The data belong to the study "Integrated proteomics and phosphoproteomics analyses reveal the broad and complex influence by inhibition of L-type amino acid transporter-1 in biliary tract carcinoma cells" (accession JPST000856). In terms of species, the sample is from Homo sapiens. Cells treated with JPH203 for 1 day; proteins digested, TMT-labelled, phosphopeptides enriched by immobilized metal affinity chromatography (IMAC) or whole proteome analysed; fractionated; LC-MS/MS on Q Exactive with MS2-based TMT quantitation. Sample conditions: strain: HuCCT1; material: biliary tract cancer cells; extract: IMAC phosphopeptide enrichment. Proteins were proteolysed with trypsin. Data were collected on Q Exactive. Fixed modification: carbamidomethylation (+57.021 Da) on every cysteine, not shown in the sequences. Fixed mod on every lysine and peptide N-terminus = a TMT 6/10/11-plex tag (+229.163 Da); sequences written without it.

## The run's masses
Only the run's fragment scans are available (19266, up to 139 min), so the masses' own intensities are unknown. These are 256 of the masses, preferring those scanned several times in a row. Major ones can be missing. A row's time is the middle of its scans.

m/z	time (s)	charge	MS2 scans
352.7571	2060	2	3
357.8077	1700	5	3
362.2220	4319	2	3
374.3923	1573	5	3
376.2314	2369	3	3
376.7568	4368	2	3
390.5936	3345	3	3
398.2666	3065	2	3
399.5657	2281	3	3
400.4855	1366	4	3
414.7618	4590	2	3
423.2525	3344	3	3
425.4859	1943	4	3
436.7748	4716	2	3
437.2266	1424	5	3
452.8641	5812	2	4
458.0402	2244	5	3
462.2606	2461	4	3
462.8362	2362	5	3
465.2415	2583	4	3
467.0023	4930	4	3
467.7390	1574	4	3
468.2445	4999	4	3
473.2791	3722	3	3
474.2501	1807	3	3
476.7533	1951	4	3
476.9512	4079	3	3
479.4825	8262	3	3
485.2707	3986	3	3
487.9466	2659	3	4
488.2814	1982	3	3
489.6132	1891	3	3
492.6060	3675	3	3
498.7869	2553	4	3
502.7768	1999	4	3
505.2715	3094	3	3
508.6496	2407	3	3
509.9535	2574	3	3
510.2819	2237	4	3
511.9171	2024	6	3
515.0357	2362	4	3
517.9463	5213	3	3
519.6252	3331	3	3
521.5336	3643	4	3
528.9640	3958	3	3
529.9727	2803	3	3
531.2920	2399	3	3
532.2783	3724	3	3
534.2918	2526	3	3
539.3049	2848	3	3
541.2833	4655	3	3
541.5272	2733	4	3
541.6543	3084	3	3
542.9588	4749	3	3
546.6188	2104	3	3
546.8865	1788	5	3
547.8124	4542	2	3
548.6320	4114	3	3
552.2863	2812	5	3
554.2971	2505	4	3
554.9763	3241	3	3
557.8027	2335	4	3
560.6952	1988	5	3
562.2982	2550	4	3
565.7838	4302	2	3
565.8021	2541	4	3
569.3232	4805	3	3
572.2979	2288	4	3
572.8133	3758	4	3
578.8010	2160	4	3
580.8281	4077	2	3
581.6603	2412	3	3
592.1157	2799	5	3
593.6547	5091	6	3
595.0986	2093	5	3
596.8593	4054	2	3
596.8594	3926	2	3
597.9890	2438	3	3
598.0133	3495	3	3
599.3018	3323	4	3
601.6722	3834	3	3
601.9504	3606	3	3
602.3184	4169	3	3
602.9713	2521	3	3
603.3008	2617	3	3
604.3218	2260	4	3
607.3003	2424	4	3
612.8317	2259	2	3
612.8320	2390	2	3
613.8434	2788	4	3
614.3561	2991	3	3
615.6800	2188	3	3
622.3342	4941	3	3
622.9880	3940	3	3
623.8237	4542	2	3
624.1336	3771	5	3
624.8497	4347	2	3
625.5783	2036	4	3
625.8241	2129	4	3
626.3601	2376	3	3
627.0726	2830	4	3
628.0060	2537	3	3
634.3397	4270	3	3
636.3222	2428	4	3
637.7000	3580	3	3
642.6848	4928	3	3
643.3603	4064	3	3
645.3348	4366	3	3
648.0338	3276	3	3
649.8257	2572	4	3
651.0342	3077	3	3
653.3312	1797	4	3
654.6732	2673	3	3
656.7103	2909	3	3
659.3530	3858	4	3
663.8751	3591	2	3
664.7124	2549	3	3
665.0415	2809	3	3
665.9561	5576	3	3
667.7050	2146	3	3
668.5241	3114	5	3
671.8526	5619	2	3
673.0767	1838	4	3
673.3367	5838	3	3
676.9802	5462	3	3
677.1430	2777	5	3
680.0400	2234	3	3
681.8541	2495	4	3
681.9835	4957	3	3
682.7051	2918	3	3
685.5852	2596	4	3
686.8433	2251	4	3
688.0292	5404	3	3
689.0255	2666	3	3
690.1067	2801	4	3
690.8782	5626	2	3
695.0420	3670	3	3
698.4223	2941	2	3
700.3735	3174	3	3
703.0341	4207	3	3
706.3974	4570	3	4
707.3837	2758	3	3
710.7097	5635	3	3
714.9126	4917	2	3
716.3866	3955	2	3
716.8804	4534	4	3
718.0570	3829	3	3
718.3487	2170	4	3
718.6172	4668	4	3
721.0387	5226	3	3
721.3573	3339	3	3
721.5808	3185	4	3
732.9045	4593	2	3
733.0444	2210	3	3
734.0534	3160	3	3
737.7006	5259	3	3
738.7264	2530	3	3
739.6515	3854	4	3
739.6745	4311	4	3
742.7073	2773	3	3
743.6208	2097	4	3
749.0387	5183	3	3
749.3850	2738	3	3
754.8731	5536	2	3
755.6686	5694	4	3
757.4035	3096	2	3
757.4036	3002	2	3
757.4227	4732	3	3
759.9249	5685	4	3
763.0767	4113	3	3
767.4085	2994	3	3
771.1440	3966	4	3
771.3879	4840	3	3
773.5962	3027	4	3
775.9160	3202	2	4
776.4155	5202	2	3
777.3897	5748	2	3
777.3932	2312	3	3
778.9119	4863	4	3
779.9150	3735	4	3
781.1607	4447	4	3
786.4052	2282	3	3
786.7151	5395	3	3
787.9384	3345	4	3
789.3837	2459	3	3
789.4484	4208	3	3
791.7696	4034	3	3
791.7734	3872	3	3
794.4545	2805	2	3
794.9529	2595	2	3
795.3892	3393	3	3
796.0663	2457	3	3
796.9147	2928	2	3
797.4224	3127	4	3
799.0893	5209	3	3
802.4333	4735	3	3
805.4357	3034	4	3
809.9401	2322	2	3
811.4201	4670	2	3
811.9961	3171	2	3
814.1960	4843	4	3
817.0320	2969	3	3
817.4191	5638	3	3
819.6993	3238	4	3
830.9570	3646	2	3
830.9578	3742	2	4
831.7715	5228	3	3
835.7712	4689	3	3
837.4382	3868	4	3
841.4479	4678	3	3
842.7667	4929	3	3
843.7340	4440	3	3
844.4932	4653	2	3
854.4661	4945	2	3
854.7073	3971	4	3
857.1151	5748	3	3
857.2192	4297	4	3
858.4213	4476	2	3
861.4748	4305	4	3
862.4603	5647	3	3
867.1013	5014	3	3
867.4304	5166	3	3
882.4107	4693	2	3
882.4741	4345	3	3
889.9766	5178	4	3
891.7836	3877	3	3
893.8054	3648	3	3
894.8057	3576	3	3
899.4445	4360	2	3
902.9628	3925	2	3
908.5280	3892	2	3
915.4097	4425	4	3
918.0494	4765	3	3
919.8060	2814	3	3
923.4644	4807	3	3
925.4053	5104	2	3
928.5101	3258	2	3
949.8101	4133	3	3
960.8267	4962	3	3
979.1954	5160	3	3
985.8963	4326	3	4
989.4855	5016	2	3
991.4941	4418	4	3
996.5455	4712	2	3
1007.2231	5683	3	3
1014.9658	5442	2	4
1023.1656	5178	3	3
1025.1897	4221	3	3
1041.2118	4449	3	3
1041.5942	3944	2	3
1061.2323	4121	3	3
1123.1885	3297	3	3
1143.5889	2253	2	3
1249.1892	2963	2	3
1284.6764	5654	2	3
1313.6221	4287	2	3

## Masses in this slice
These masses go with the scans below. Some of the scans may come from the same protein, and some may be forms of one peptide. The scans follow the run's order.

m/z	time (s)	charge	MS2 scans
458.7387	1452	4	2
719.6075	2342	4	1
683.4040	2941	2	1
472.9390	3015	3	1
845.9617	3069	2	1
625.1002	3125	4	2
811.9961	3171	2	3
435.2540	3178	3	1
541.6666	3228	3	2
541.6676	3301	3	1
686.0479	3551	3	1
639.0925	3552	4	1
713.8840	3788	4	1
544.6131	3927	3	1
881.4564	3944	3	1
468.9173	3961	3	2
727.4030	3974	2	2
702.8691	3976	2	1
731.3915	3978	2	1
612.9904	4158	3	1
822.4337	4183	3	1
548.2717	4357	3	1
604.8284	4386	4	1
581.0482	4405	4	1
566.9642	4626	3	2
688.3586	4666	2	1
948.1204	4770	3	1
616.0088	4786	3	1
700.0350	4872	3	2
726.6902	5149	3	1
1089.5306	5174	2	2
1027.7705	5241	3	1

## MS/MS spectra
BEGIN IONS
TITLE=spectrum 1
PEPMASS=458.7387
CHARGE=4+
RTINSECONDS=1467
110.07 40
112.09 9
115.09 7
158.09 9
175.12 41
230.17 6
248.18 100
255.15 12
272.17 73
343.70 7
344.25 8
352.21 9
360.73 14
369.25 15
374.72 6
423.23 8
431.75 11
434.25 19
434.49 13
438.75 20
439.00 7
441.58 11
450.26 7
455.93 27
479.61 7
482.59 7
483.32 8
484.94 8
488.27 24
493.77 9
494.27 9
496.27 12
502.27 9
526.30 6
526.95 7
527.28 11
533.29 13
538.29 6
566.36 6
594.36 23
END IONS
Peak annotations: no assignments
Best candidate: unknown

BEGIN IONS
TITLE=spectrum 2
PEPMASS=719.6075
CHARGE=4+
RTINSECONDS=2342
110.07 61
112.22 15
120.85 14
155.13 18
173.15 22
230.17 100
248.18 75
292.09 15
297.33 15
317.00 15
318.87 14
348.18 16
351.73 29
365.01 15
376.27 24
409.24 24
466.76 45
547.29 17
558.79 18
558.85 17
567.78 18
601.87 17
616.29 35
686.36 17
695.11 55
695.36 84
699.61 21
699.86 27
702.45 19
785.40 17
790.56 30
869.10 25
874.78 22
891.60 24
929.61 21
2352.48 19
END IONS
Peak annotations:
y1 376.27
y3 790.56
y4 891.60
y7^2+ 601.87
b2 702.45
b2^2+ 351.73
b3^2+ 409.24
b4^2+ 466.76
b6-H3PO4^2+ 558.79
b7-H3PO4^2+ 616.29
precursor-H3PO4^4+ 695.11
imm. H 110.07
cleaved tag 230.17
precursor-H3PO4^4+ 13C 695.36
Best candidate: KDDDS(+79.97)DDESQSSHTGKK [good, 85%] or KDDDSDDES(+79.97)QSSHTGKK [speculative, 10%]
The peaks do not settle the modification site.
From: E3 UFM1-protein ligase 1 (UFL1, O94874)

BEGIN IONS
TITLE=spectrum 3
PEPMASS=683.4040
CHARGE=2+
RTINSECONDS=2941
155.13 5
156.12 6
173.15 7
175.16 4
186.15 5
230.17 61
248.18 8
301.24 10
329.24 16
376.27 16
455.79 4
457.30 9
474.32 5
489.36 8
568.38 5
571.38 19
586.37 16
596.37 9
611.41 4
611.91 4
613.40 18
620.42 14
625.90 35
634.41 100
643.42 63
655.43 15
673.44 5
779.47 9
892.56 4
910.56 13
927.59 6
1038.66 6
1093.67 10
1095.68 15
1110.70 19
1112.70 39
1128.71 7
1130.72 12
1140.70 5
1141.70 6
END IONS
Peak annotations:
y1 376.27
y2 489.36
b1 329.24
b2 457.30
b3 613.40
y4-H3PO4 655.43
b3-NH3 596.37
b5-H3PO4 779.47
b6-H3PO4 892.56
a1 301.24
precursor-H3PO4^2+ 634.41
cleaved tag 230.17
Best candidate: VQRPS(+79.97)LK [firm, 99%]
From: Protein AHNAK2 (AHNAK2, Q8IVF2) (or a close relative)

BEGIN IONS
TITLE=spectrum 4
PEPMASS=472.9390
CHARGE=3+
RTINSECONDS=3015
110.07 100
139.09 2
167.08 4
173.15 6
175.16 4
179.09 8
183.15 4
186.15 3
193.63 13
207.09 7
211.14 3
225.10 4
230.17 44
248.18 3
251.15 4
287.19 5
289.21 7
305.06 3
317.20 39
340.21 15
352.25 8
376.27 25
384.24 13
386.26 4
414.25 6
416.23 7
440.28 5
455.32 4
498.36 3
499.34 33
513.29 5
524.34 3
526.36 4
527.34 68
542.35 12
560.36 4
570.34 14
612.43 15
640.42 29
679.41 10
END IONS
Peak annotations:
y1 376.27
b1 317.20
b2 414.25
b3 527.34
b4 640.42
y2-H2O 455.32
y3-H3PO4 542.35
y4-H3PO4 679.41
y4-H3PO4^2+ 340.21
a1 289.21
a2 386.26
a3 499.34
a4 612.43
precursor-H3PO4^3+ 440.28
int PI-CO 183.15
int PI 211.14
int IH 251.15
int HS(+79.97) 305.06
imm. H 110.07
cleaved tag 230.17
Best candidate: SPIIHS(+79.97)PK [firm, 99%]
From: Pre-mRNA cleavage complex 2 protein Pcf11 (PCF11, O94913)

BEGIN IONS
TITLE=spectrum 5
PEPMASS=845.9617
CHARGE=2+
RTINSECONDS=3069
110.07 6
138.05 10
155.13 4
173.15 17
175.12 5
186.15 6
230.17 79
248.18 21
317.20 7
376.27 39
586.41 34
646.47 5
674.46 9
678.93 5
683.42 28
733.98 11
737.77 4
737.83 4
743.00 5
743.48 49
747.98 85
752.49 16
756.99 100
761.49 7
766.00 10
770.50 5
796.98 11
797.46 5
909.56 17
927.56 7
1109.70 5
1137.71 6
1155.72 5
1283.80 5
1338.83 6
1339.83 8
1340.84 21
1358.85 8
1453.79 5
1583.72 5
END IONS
Peak annotations:
y1 376.27
y3 586.41
b1 317.20
b2 674.46
y5-H3PO4 752.49
b3-H3PO4 743.48
a2 646.47
precursor-H3PO4^2+ 796.98
cleaved tag 230.17
Best candidate: SKS(+79.97)PS(+79.97)PLK [firm, 99%]
From: Pre-mRNA cleavage complex 2 protein Pcf11 (PCF11, O94913)

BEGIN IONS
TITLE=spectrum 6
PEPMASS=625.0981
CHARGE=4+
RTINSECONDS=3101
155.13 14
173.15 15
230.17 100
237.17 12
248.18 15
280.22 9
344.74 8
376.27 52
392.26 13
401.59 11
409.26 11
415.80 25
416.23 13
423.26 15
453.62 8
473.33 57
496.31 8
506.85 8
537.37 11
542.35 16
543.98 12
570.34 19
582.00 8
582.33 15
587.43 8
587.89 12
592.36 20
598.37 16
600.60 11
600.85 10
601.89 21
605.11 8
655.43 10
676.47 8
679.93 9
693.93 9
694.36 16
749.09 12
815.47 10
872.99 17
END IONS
Peak annotations: no assignments
Best candidate: unknown

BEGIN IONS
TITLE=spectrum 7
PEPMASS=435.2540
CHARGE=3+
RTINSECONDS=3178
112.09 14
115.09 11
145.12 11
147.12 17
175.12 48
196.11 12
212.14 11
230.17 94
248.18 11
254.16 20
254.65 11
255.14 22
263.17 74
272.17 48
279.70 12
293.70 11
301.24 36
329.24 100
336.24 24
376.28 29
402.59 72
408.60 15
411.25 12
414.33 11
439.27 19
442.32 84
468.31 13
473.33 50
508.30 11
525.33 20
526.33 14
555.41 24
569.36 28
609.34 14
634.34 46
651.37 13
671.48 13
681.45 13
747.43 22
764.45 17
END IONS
Peak annotations:
y1 175.12
y2 272.17
y4^2+ 263.17
b1 329.24
b2 442.32
b3 555.41
y2-H2O 254.16
y2-NH3 255.14
y3-NH3 411.25
y4-NH3 508.30
y4-NH3^2+ 254.65
y6-H3PO4 651.37
y7-H3PO4 764.45
y8-H3PO4^2+ 439.27
b5-H3PO4 681.45
a1 301.24
a2 414.33
precursor-H3PO4^3+ 402.59
imm. R-NH3 112.09
cleaved tag 230.17
Best candidate: VILGS(+79.97)PRPR [firm, 99%]
From: Ras-related protein Rab-34, isoform NARR (RAB34, P0DI83)

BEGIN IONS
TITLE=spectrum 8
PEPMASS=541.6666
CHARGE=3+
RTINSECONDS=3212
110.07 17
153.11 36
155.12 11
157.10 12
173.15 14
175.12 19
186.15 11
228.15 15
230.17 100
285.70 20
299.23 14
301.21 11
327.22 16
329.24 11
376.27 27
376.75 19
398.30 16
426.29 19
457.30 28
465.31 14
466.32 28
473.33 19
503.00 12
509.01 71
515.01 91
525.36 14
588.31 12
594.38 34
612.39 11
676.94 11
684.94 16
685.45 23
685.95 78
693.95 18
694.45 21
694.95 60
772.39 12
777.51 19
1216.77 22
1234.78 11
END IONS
Peak annotations:
y1 376.27
y2 473.33
b1 329.24
b2 426.29
b3 525.36
b4 612.39
b4-H2O 594.38
a2 398.30
precursor-H3PO4^3+ 509.01
cleaved tag 230.17
Best candidate: VPVSKT(+79.97)PK [tentative, 60%] or VPVS(+79.97)KTPK [tentative, 40%]
The peaks do not settle the modification site.
From: Probable helicase senataxin (SETX, Q7Z333)

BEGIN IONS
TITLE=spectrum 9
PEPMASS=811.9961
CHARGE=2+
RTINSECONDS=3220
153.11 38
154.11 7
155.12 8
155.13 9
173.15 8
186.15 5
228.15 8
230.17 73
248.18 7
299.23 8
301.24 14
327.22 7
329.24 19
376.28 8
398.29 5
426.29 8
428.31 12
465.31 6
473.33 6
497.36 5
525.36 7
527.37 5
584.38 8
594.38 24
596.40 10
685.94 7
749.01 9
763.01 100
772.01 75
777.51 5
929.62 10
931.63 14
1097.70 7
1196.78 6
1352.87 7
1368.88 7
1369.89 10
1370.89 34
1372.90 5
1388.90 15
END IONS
Peak annotations:
y1 376.28
y2 473.33
y4 931.63
b1 329.24
b2 426.29
b3 525.36
y7-H3PO4 1196.78
b4-H3PO4 594.38
a1 301.24
a2 398.29
a3 497.36
precursor-H3PO4^2+ 763.01
cleaved tag 230.17
Best candidate: VPVS(+79.97)KTPK [good, 95%]
From: Probable helicase senataxin (SETX, Q7Z333)

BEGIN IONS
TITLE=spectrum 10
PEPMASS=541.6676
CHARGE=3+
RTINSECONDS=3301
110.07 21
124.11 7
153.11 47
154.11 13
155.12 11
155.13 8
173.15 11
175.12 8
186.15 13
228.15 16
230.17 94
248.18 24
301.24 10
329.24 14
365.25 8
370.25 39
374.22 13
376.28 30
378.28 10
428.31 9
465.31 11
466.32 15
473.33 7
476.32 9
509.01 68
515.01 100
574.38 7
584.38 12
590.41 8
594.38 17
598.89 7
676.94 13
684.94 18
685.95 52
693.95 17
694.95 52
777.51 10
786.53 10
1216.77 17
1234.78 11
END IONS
Same neutral mass as scan 9, at another charge. Shared peaks include scan 9's b1, y1 and y2.
Peak annotations:
y1 376.28
y2 473.33
y3 574.38
y4^2+ 466.32
b1 329.24
y7-H3PO4^2+ 598.89
b4-H3PO4 594.38
b5-H3PO4^2+ 476.32
a1 301.24
precursor-H3PO4^3+ 509.01
cleaved tag 230.17
Best candidate: VPVS(+79.97)KTPK [good, 95%]
From: Probable helicase senataxin (SETX, Q7Z333)

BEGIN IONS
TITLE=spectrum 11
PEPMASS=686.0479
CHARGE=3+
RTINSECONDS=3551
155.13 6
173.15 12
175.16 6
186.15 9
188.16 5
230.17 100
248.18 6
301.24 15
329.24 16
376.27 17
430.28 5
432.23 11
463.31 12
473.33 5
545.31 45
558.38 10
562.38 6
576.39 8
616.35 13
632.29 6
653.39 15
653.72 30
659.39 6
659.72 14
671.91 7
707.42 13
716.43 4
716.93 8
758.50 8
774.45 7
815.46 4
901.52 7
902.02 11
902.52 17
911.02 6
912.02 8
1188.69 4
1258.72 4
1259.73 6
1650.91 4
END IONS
Peak annotations:
y1 376.27
y2 463.31
y3 576.39
b1 329.24
b2 430.28
b3 545.31
b4 616.35
y3-H2O 558.38
y5-H3PO4 774.45
y8-H3PO4^2+ 671.91
y9-H3PO4^2+ 707.42
y11-H3PO4^2+ 815.46
a1 301.24
precursor-H3PO4^3+ 653.39
cleaved tag 230.17
precursor-H3PO4^3+ 13C 653.72
Best candidate: VTDAPNKS(+79.97)EISK [firm, 98%]
From: C-Jun-amino-terminal kinase-interacting protein 4 (SPAG9, O60271)

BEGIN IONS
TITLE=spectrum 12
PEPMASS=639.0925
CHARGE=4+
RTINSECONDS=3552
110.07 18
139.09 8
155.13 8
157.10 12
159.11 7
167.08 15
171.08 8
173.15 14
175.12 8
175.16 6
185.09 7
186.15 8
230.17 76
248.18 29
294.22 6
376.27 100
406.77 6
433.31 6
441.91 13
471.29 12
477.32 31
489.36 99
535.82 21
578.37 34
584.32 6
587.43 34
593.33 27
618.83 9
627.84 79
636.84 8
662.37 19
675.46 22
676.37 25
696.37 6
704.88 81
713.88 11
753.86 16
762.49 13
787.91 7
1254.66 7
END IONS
Peak annotations:
y1 376.27
y2 489.36
y4 675.46
y5 762.49
b1 587.43
b1^2+ 294.22
b3^2+ 406.77
b4^2+ 471.29
b5^2+ 535.82
b6^2+ 593.33
b9^2+ 753.86
b6-H2O^2+ 584.32
b7-H3PO4 1254.66
b7-H3PO4^2+ 627.84
b8-H3PO4^2+ 676.37
b9-H3PO4^2+ 704.88
int PS-CO 157.10
int PS-H2O 167.08
int PS 185.09
cleaved tag 230.17
Best candidate: KPQEEDS(+79.97)PGPSTSSVLK [firm, 99%]
From: Selenoprotein S (SELENOS, Q9BQE4)

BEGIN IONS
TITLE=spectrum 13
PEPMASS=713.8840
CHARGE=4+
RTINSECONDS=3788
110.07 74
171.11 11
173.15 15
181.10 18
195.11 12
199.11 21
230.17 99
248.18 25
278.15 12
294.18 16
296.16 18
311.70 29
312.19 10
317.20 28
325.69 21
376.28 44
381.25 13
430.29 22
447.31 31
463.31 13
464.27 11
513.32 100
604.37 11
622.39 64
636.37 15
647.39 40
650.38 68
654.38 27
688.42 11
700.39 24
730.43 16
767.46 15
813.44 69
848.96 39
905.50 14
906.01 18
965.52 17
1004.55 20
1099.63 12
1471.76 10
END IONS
Peak annotations:
y1 376.28
y2 463.31
y4 647.39
y9 1099.63
y12^2+ 700.39
y14^2+ 813.44
y15^2+ 848.96
y16^2+ 905.50
y18^2+ 1004.55
b1 317.20
b2 430.29
b3-H3PO4 513.32
b4-H3PO4 650.38
b4-H3PO4^2+ 325.69
int GL 171.11
int PT-H2O 181.10
int PP 195.11
int PT 199.11
int PPT-H2O 278.15
int PPT 296.16
imm. H 110.07
cleaved tag 230.17
y16^2+ 13C 906.01
Best candidate: SLT(+79.97)HPPTIAPEGSRPQGGLPSSK [firm, 99%]
From: Probable helicase senataxin (SETX, Q7Z333)

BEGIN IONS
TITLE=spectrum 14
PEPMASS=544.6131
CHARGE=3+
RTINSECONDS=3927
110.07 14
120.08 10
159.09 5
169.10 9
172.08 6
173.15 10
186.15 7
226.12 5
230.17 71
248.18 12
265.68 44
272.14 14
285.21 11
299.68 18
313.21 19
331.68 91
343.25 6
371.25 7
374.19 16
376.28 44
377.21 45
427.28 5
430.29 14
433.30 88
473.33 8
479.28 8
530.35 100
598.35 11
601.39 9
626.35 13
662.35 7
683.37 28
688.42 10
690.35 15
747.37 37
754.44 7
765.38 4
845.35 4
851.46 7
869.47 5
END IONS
Peak annotations:
y1 376.28
y2 433.30
y3 530.35
y3^2+ 265.68
y4 601.39
y5 688.42
b1 377.21
b5 845.35
b4-H3PO4 690.35
b5-H3PO4 747.37
int AP 169.10
int APG 226.12
imm. F 120.08
cleaved tag 230.17
Best candidate: M(+15.99)PS(+79.97)FGVSAPGK [firm, 99%]
From: Protein AHNAK2 (AHNAK2, Q8IVF2)

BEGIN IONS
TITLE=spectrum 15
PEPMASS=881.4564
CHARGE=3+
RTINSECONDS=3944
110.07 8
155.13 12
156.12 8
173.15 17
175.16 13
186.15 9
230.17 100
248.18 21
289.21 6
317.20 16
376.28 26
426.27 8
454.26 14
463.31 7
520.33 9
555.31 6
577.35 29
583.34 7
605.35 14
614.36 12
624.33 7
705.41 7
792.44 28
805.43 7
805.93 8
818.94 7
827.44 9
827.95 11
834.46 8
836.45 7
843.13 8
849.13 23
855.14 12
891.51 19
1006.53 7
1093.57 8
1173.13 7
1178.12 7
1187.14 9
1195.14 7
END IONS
Peak annotations:
y1 376.28
y2 463.31
y3 520.33
y4 577.35
y5 705.41
y6 792.44
y7 891.51
y8 1006.53
y9 1093.57
b1 317.20
b2 454.26
b3 555.31
b4-H3PO4 624.33
b7-H3PO4^2+ 605.35
b11-H3PO4^2+ 827.44
a1 289.21
a2 426.27
imm. H 110.07
cleaved tag 230.17
b11-H3PO4^2+ 13C 827.95
Best candidate: SHTS(+79.97)LKDELSDVSQGGSK [good, 90%]
From: a variant or close relative of C-Jun-amino-terminal kinase-interacting protein 4 (SPAG9, O60271)

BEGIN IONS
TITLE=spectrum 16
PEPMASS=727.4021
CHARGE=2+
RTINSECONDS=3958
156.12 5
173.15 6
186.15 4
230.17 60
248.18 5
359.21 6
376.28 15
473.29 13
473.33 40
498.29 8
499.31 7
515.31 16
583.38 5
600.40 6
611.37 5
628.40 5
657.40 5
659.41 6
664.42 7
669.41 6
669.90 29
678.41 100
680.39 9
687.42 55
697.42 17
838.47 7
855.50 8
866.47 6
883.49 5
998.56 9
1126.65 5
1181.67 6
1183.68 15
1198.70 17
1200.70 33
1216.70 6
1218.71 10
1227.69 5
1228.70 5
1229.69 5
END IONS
Peak annotations:
y1 376.28
y2 473.33
y3 659.41
b1 359.21
b2 515.31
b3 628.40
y6-H3PO4^2+ 499.31
b2-NH3 498.29
b3-NH3 611.37
b4-H3PO4 697.42
b5-H3PO4 883.49
a3 600.40
precursor-H3PO4^2+ 678.41
cleaved tag 230.17
Best candidate: ERLS(+79.97)WPK [firm, 99%]
From: Protein AHNAK2 (AHNAK2, Q8IVF2)

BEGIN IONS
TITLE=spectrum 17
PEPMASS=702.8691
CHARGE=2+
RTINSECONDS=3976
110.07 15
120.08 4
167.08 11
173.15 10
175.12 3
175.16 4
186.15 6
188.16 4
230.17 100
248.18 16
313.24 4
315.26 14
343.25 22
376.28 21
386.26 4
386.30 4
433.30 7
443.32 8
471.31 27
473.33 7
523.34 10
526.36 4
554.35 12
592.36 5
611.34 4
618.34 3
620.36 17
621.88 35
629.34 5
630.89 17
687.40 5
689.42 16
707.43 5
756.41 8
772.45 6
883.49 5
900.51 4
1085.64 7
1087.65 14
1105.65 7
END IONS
Peak annotations:
y1 376.28
y2 523.34
b1 343.25
b2 471.31
b3 618.34
y3-H3PO4 592.36
y4-H3PO4 689.42
b3-CH4SO 554.35
a1 315.26
a2 443.32
imm. F 120.08
cleaved tag 230.17
Best candidate: LQM(+15.99)PS(+79.97)FK [firm, 99%]
From: Protein AHNAK2 (AHNAK2, Q8IVF2)

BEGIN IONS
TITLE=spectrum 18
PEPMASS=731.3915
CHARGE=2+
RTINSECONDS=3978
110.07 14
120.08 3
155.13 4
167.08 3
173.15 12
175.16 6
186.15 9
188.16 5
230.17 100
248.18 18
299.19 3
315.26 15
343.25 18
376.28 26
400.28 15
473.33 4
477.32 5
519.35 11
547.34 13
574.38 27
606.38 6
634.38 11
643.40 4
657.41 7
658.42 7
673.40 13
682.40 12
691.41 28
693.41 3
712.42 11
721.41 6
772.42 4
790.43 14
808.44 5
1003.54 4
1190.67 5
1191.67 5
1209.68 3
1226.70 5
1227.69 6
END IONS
Peak annotations:
y1 376.28
y2 477.32
y3 574.38
b1 343.25
b2 400.28
b3 547.34
b4 634.38
b5 721.41
y4-H3PO4 643.40
b6-H3PO4 790.43
a1 315.26
a3 519.35
a4 606.38
a5 693.41
precursor-H3PO4^2+ 682.40
imm. F 120.08
cleaved tag 230.17
Best candidate: LGFSSS(+79.97)PTK [firm, 99%]
From: Protein AHNAK2 (AHNAK2, Q8IVF2)

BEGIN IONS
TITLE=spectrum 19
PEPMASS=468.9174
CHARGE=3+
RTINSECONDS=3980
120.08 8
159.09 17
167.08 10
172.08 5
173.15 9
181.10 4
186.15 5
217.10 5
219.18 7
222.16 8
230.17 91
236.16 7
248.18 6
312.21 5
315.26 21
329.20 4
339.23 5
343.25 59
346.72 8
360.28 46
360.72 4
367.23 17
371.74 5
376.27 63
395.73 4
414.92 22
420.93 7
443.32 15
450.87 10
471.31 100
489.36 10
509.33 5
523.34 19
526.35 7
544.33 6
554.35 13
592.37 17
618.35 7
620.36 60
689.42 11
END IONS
The same neutral mass as scan 17, in a different charge state and at about the same time. Shared peaks include that scan's b1, b2, b3, y1 and y2.
Peak annotations:
y1 376.27
y2 523.34
b1 343.25
b2 471.31
b3 618.35
y3-H3PO4 592.37
y4-H3PO4 689.42
b3-CH4SO 554.35
a1 315.26
a2 443.32
imm. F 120.08
cleaved tag 230.17
Best candidate: LQM(+15.99)PS(+79.97)FK [firm, 99%]
From: Protein AHNAK2 (AHNAK2, Q8IVF2)

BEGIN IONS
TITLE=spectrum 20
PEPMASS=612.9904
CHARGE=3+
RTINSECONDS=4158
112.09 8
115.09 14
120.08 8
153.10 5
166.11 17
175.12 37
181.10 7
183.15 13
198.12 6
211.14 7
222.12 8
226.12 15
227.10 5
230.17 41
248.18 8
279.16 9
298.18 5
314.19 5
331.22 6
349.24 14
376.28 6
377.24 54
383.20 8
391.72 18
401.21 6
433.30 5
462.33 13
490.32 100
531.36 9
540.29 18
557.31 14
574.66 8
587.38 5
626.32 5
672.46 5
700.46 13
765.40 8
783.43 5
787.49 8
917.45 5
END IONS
Peak annotations:
y1 175.12
y2 331.22
y2^2+ 166.11
y4 557.31
y4^2+ 279.16
y6^2+ 391.72
b1 377.24
b2 490.32
b3 587.38
b4 700.46
b5 787.49
y2-NH3 314.19
y3-NH3^2+ 222.12
y4-NH3 540.29
y6-NH3 765.40
y6-NH3^2+ 383.20
a1 349.24
a2 462.33
a4 672.46
int LP-CO 183.15
int PQ-CO 198.12
int LP 211.14
int PQ 226.12
int PE 227.10
int PIS 298.18
imm. R-NH3 112.09
imm. F 120.08
cleaved tag 230.17
Best candidate: FLPISST(+79.97)PQPERR [fair, 75%] or FLPISS(+79.97)TPQPERR [speculative, 25%]
The peaks do not settle the modification site.
From: Protein spire homolog 1 (SPIRE1, Q08AE8)

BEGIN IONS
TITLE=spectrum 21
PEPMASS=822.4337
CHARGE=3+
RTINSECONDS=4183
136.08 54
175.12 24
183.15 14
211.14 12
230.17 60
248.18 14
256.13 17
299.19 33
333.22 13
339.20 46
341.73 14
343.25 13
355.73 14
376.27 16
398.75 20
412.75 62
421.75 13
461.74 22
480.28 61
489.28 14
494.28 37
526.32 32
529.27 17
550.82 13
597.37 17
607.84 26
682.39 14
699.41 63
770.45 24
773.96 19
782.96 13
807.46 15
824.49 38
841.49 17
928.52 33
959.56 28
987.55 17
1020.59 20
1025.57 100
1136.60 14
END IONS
Peak annotations:
y1 175.12
y6 699.41
y7 770.45
y8 841.49
y9 928.52
y10 1025.57
b6^2+ 461.74
y6-NH3 682.39
y11-NH3 1136.60
b4-H3PO4 597.37
b4-H3PO4^2+ 299.19
b5-H3PO4^2+ 355.73
b6-H3PO4 824.49
b6-H3PO4^2+ 412.75
b7-H3PO4 987.55
b7-H3PO4^2+ 494.28
b8-H3PO4^2+ 550.82
b9-H3PO4^2+ 607.84
int PL-CO 183.15
int PL 211.14
int PSA 256.13
int PLQ 339.20
imm. Y 136.08
cleaved tag 230.17
Best candidate: RAAS(+79.97)LNYLNQPSAAPLQVSR [firm, 99%]
From: Kinesin light chain 4 (KLC4, Q9NSK0)

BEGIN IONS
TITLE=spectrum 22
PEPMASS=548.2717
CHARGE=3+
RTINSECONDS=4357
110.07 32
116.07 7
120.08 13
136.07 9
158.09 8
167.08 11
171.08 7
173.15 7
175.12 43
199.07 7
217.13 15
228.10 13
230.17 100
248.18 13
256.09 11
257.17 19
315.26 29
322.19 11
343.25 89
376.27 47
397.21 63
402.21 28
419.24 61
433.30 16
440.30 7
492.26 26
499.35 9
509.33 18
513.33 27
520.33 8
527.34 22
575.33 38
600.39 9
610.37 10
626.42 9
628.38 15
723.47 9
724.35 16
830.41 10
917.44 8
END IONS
Peak annotations:
y1 175.12
y2 322.19
y3 419.24
y5 575.33
b1 343.25
b2 440.30
b3 527.34
b4 628.38
y1-NH3 158.09
y3-NH3 402.21
y8-H3PO4 830.41
y9-H3PO4 917.44
b3-H2O 509.33
b4-H2O 610.37
a1 315.26
a3 499.35
a4 600.39
imm. F 120.08
cleaved tag 230.17
Best candidate: LPSTSGS(+79.97)EGVPFR [fair, 75%] or LPSTS(+79.97)GSEGVPFR [speculative, 25%]
The peaks do not settle the modification site.
From: Ephrin type-A receptor 2 (EPHA2, P29317)

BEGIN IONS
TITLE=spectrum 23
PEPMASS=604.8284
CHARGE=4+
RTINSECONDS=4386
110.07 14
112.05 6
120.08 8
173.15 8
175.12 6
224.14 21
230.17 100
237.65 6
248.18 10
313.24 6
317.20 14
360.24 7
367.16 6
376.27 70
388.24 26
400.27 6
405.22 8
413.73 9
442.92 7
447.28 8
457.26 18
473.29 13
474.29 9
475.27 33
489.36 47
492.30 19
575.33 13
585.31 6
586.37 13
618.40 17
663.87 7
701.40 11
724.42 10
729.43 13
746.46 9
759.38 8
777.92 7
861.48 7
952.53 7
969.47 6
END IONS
Peak annotations:
y1 376.27
y2 489.36
y3 618.40
y4 746.46
y5 861.48
b1 317.20
b2 388.24
b3 475.27
y4-NH3 729.43
b3-H2O 457.26
b4-H2O 585.31
b6-H3PO4 759.38
a2 360.24
a3 447.28
int DK 473.29
int LDK 586.37
int DKLD 701.40
cleaved tag 230.17
Best candidate: SASQS(+79.97)SLDKLDQELK [tentative, 45%] or SASQSS(+79.97)LDKLDQELK [tentative, 45%] or SAS(+79.97)QSSLDKLDQELK [speculative, 5%]
The peaks do not settle the modification site.
From: C-Jun-amino-terminal kinase-interacting protein 4 (SPAG9, O60271)

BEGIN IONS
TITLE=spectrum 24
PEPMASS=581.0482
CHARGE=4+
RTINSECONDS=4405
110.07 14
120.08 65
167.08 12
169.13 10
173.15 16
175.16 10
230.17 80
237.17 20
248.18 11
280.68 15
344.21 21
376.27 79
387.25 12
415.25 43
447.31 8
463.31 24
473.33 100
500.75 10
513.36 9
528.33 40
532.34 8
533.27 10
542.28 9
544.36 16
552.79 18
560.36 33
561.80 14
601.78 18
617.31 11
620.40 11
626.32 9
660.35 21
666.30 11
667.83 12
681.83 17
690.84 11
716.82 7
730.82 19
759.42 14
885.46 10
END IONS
Peak annotations:
y1 376.27
y2 473.33
y2^2+ 237.17
y3 620.40
b4^2+ 500.75
b6^2+ 601.78
b7^2+ 666.30
b8^2+ 730.82
b6-H3PO4^2+ 552.79
b7-H3PO4^2+ 617.31
b8-H3PO4^2+ 681.83
imm. F 120.08
cleaved tag 230.17
Best candidate: S(+79.97)MDKSDEELQFPK [good, 85%] or SMDKS(+79.97)DEELQFPK [speculative, 10%]
The peaks do not settle the modification site.
From: Protein spire homolog 1 (SPIRE1, Q08AE8)

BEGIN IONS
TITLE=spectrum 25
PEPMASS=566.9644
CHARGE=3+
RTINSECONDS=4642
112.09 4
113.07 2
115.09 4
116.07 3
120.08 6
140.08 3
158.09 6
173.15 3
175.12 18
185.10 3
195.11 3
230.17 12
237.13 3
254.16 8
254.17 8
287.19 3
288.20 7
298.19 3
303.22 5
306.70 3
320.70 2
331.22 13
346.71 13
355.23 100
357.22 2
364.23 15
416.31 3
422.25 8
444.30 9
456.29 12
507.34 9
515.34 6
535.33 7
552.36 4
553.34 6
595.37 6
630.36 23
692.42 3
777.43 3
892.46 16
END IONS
Peak annotations:
y1 175.12
y2 288.20
b1 331.22
b2 444.30
b3 515.34
b4 630.36
b5 777.43
b6 892.46
y1-NH3 158.09
y3-H3PO4 357.22
y4-H3PO4 456.29
y5-H3PO4^2+ 306.70
y6-H3PO4^2+ 355.23
a1 303.22
a2 416.31
int PR 254.16
imm. R-NH3 112.09
imm. F 120.08
cleaved tag 230.17
Best candidate: TLADFDPRVS(+79.97)IR [firm, 99%]
From: Ephrin type-A receptor 2 (EPHA2, P29317)

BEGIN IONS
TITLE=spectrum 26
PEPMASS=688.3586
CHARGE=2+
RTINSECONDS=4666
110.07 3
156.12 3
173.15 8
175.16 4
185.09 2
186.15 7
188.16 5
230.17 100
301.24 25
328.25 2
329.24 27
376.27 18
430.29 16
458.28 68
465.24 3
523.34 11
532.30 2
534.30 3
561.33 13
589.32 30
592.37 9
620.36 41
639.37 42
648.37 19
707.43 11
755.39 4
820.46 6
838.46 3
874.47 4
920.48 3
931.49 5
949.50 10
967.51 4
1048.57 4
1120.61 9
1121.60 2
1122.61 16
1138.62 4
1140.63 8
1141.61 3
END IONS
Peak annotations:
y1 376.27
y2 523.34
b1 329.24
b2 458.28
b3 589.32
y3-H3PO4 592.37
y5-H3PO4 820.46
y6-H3PO4 949.50
b5-H3PO4 755.39
a1 301.24
a2 430.29
a3 561.33
precursor-H3PO4^2+ 639.37
cleaved tag 230.17
Best candidate: VEMPS(+79.97)FK [firm, 99%]
From: Protein AHNAK2 (AHNAK2, Q8IVF2)

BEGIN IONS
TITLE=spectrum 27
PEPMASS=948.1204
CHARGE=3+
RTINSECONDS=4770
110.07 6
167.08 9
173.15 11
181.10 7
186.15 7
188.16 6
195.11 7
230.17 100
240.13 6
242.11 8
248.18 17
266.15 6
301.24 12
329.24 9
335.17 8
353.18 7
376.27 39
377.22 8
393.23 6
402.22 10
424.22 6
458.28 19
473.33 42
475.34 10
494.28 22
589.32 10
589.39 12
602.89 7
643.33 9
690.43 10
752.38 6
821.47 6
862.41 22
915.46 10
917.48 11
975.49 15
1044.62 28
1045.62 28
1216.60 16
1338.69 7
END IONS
Peak annotations:
y1 376.27
y2 473.33
y6^2+ 602.89
b1 329.24
b2 458.28
b3 589.32
b4 752.38
a1 301.24
precursor-H3PO4^3+ 915.46
cleaved tag 230.17
Best candidate: VEMYS(+79.97)GSDDDDDFNKLPK [tentative, 55%] or VEMYSGS(+79.97)DDDDDFNKLPK [speculative, 30%]
The peaks do not settle the modification site.
From: Eukaryotic translation initiation factor 5B (EIF5B, O60841)

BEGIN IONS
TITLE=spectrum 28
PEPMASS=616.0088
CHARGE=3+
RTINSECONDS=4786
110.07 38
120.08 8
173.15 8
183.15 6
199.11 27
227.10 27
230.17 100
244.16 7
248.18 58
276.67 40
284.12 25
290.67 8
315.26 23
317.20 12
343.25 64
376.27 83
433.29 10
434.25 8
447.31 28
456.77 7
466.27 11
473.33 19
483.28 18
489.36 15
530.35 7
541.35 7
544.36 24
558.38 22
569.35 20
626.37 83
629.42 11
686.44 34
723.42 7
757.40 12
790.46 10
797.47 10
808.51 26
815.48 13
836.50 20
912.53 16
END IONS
Peak annotations:
y1 376.27
y2 489.36
b1 343.25
b3 569.35
b4 626.37
b5 723.42
b6 836.50
y3-H3PO4 558.38
y4-H3PO4 629.42
y5-H3PO4 686.44
y6-H3PO4 815.48
y7-H3PO4 912.53
y7-H3PO4^2+ 456.77
a1 315.26
a3 541.35
a6 808.51
int PE-CO 199.11
int PE 227.10
int PEG 284.12
cleaved tag 230.17
Best candidate: LPEGPLPEGAS(+79.97)LK [firm, 99%]
From: Protein AHNAK2 (AHNAK2, Q8IVF2)

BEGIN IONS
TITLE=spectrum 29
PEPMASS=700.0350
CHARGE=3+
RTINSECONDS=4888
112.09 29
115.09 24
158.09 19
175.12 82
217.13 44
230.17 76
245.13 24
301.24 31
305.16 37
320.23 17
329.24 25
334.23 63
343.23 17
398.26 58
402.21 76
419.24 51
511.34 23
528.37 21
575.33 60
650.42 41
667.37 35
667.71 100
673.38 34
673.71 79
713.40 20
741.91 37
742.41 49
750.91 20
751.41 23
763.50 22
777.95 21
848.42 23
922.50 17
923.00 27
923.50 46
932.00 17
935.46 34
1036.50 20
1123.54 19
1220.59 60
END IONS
Peak annotations:
y1 175.12
y3 419.24
y5 575.33
y8 848.42
y9 935.46
y10 1036.50
y11 1123.54
y12 1220.59
b1 329.24
y1-NH3 158.09
y2-NH3 305.16
y3-NH3 402.21
b2-H3PO4 398.26
b3-H3PO4 511.34
b4-H3PO4^2+ 334.23
b12-H3PO4^2+ 713.40
b13-H3PO4^2+ 741.91
a1 301.24
precursor-H3PO4^3+ 667.37
int PF-CO 217.13
int PF 245.13
imm. R-NH3 112.09
cleaved tag 230.17
b13-H3PO4^2+ 13C 742.41
Best candidate: VS(+79.97)IRLPSTSGSEGVPFR [firm, 99%]
From: Ephrin type-A receptor 2 (EPHA2, P29317)

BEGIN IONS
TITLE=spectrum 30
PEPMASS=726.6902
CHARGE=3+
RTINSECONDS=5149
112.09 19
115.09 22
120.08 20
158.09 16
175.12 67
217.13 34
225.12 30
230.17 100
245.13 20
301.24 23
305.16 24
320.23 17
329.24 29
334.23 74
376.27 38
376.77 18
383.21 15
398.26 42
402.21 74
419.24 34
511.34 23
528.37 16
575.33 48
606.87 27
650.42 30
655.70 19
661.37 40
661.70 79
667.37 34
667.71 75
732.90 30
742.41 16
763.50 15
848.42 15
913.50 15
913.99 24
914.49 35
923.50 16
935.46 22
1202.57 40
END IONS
Compared with scan 29, this peptide measures about 79.97 Da heavier. Recurring here: that scan's b1, y1, y3, y5, y8 and y9.
Peak annotations:
y1 175.12
y3 419.24
y5 575.33
y8 848.42
y9 935.46
b1 329.24
b4^2+ 383.21
y1-NH3 158.09
y2-NH3 305.16
y3-NH3 402.21
y12-H3PO4 1202.57
b2-H3PO4 398.26
b3-H3PO4 511.34
b4-H3PO4^2+ 334.23
a1 301.24
int PF-CO 217.13
int PF 245.13
imm. R-NH3 112.09
imm. F 120.08
cleaved tag 230.17
Best candidate: VS(+79.97)IRLPST(+79.97)SGSEGVPFR [fair, 65%] or VS(+79.97)IRLPS(+79.97)TSGSEGVPFR [speculative, 30%]
The peaks do not settle the modification site.
From: Ephrin type-A receptor 2 (EPHA2, P29317)

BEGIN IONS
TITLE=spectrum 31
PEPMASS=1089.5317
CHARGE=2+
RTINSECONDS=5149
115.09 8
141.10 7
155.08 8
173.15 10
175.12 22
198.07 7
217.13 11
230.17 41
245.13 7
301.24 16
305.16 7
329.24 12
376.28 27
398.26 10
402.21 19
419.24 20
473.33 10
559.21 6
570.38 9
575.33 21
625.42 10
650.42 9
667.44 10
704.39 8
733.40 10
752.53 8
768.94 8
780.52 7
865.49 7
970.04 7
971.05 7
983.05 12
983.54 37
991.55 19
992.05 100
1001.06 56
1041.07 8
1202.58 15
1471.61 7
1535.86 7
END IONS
Peak annotations:
y1 175.12
y3 419.24
y5 575.33
b1 329.24
y2-NH3 305.16
y3-NH3 402.21
y12-H3PO4 1202.58
b2-H3PO4 398.26
b4-H3PO4 667.44
b5-H3PO4 780.52
a1 301.24
cleaved tag 230.17
Best candidate: VS(+79.97)IRLPSTS(+79.97)GSEGVPFR [speculative, 30%] or VS(+79.97)IRLPS(+79.97)TSGSEGVPFR [speculative, 25%] or VS(+79.97)IRLPSTSGS(+79.97)EGVPFR [speculative, 25%] or VS(+79.97)IRLPST(+79.97)SGSEGVPFR [speculative, 20%]
The peaks do not settle the modification site.
From: Ephrin type-A receptor 2 (EPHA2, P29317)

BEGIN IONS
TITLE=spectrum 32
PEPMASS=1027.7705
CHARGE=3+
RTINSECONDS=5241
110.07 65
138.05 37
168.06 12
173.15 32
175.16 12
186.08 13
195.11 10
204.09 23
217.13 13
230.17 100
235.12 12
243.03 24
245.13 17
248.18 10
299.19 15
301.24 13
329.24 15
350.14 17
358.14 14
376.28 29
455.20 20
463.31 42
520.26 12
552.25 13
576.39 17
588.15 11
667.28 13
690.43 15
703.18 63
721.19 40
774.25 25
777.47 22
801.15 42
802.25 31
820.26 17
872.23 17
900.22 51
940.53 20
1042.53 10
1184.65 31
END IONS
Peak annotations: no assignments
Best candidate: no peptide assigned

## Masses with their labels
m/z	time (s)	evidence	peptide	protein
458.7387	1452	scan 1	not assigned	-
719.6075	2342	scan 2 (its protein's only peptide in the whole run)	KDDDS(+79.97)DDESQSSHTGKK (site uncertain)	UFL1 (rests on one peptide)
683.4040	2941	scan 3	VQRPS(+79.97)LK	AHNAK2 (or a close relative)
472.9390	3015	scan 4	SPIIHS(+79.97)PK	PCF11
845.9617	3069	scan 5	SKS(+79.97)PS(+79.97)PLK	PCF11
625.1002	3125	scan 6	not assigned	-
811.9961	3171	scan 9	VPVS(+79.97)KTPK	SETX
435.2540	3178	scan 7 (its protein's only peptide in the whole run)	VILGS(+79.97)PRPR	RAB34 (rests on one peptide)
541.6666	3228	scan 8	VPVSKT(+79.97)PK (site uncertain)	SETX
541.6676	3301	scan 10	VPVS(+79.97)KTPK	SETX
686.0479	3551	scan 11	VTDAPNKS(+79.97)EISK	SPAG9
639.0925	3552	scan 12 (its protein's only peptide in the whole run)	KPQEEDS(+79.97)PGPSTSSVLK	SELENOS (rests on one peptide)
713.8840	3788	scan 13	SLT(+79.97)HPPTIAPEGSRPQGGLPSSK	SETX
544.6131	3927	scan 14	M(+15.99)PS(+79.97)FGVSAPGK	AHNAK2
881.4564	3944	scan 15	SHTS(+79.97)LKDELSDVSQGGSK	a variant or close relative of SPAG9
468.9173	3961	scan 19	LQM(+15.99)PS(+79.97)FK	AHNAK2
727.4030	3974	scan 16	ERLS(+79.97)WPK	AHNAK2
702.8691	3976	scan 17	LQM(+15.99)PS(+79.97)FK	AHNAK2
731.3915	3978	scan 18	LGFSSS(+79.97)PTK	AHNAK2
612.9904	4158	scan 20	FLPISST(+79.97)PQPERR (site uncertain)	SPIRE1
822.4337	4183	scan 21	RAAS(+79.97)LNYLNQPSAAPLQVSR	KLC4
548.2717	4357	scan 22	LPSTSGS(+79.97)EGVPFR (site uncertain)	EPHA2
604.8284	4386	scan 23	SASQS(+79.97)SLDKLDQELK (site uncertain)	SPAG9
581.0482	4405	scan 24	S(+79.97)MDKSDEELQFPK (site uncertain)	SPIRE1
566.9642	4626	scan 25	TLADFDPRVS(+79.97)IR	EPHA2
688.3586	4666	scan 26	VEMPS(+79.97)FK	AHNAK2
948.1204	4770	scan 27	VEMYS(+79.97)GSDDDDDFNKLPK (site uncertain)	EIF5B
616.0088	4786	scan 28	LPEGPLPEGAS(+79.97)LK	AHNAK2
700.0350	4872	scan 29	VS(+79.97)IRLPSTSGSEGVPFR	EPHA2
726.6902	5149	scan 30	VS(+79.97)IRLPST(+79.97)SGSEGVPFR (site uncertain)	EPHA2
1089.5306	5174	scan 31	VS(+79.97)IRLPSTS(+79.97)GSEGVPFR (site uncertain)	EPHA2
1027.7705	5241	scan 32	not assigned	-

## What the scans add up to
- Scans 3, 14, 16, 17, 18, 19, 26 and 28: 7 peptides of Protein AHNAK2 (AHNAK2, Q8IVF2). These scans cover residues 257-263, 743-755, 761-767, 840-850, 919-925, 1414-1420 and 5702-5710 of its 5795 residues. 1 of the peptides could also come from a close relative.
- Scans 4 and 5: 2 peptides of Pre-mRNA cleavage complex 2 protein Pcf11 (PCF11, O94913). These scans cover residues 368-375 and 489-496 of its 1555 residues.
- Scans 8, 9, 10 and 13: 2 peptides of Probable helicase senataxin (SETX, Q7Z333). These scans cover residues 1236-1243 and 2472-2494 of its 2677 residues.
- Scans 11, 15 and 23: 3 peptides of C-Jun-amino-terminal kinase-interacting protein 4 (SPAG9, O60271) or of its close relatives.
- Scans 20 and 24: 2 peptides of Protein spire homolog 1 (SPIRE1, Q08AE8). These scans cover residues 503-515 and 678-690 of its 756 residues.
- Scans 22, 25, 29, 30 and 31: 3 peptides of Ephrin type-A receptor 2 (EPHA2, P29317). These scans cover residues 883-907 of its 976 residues.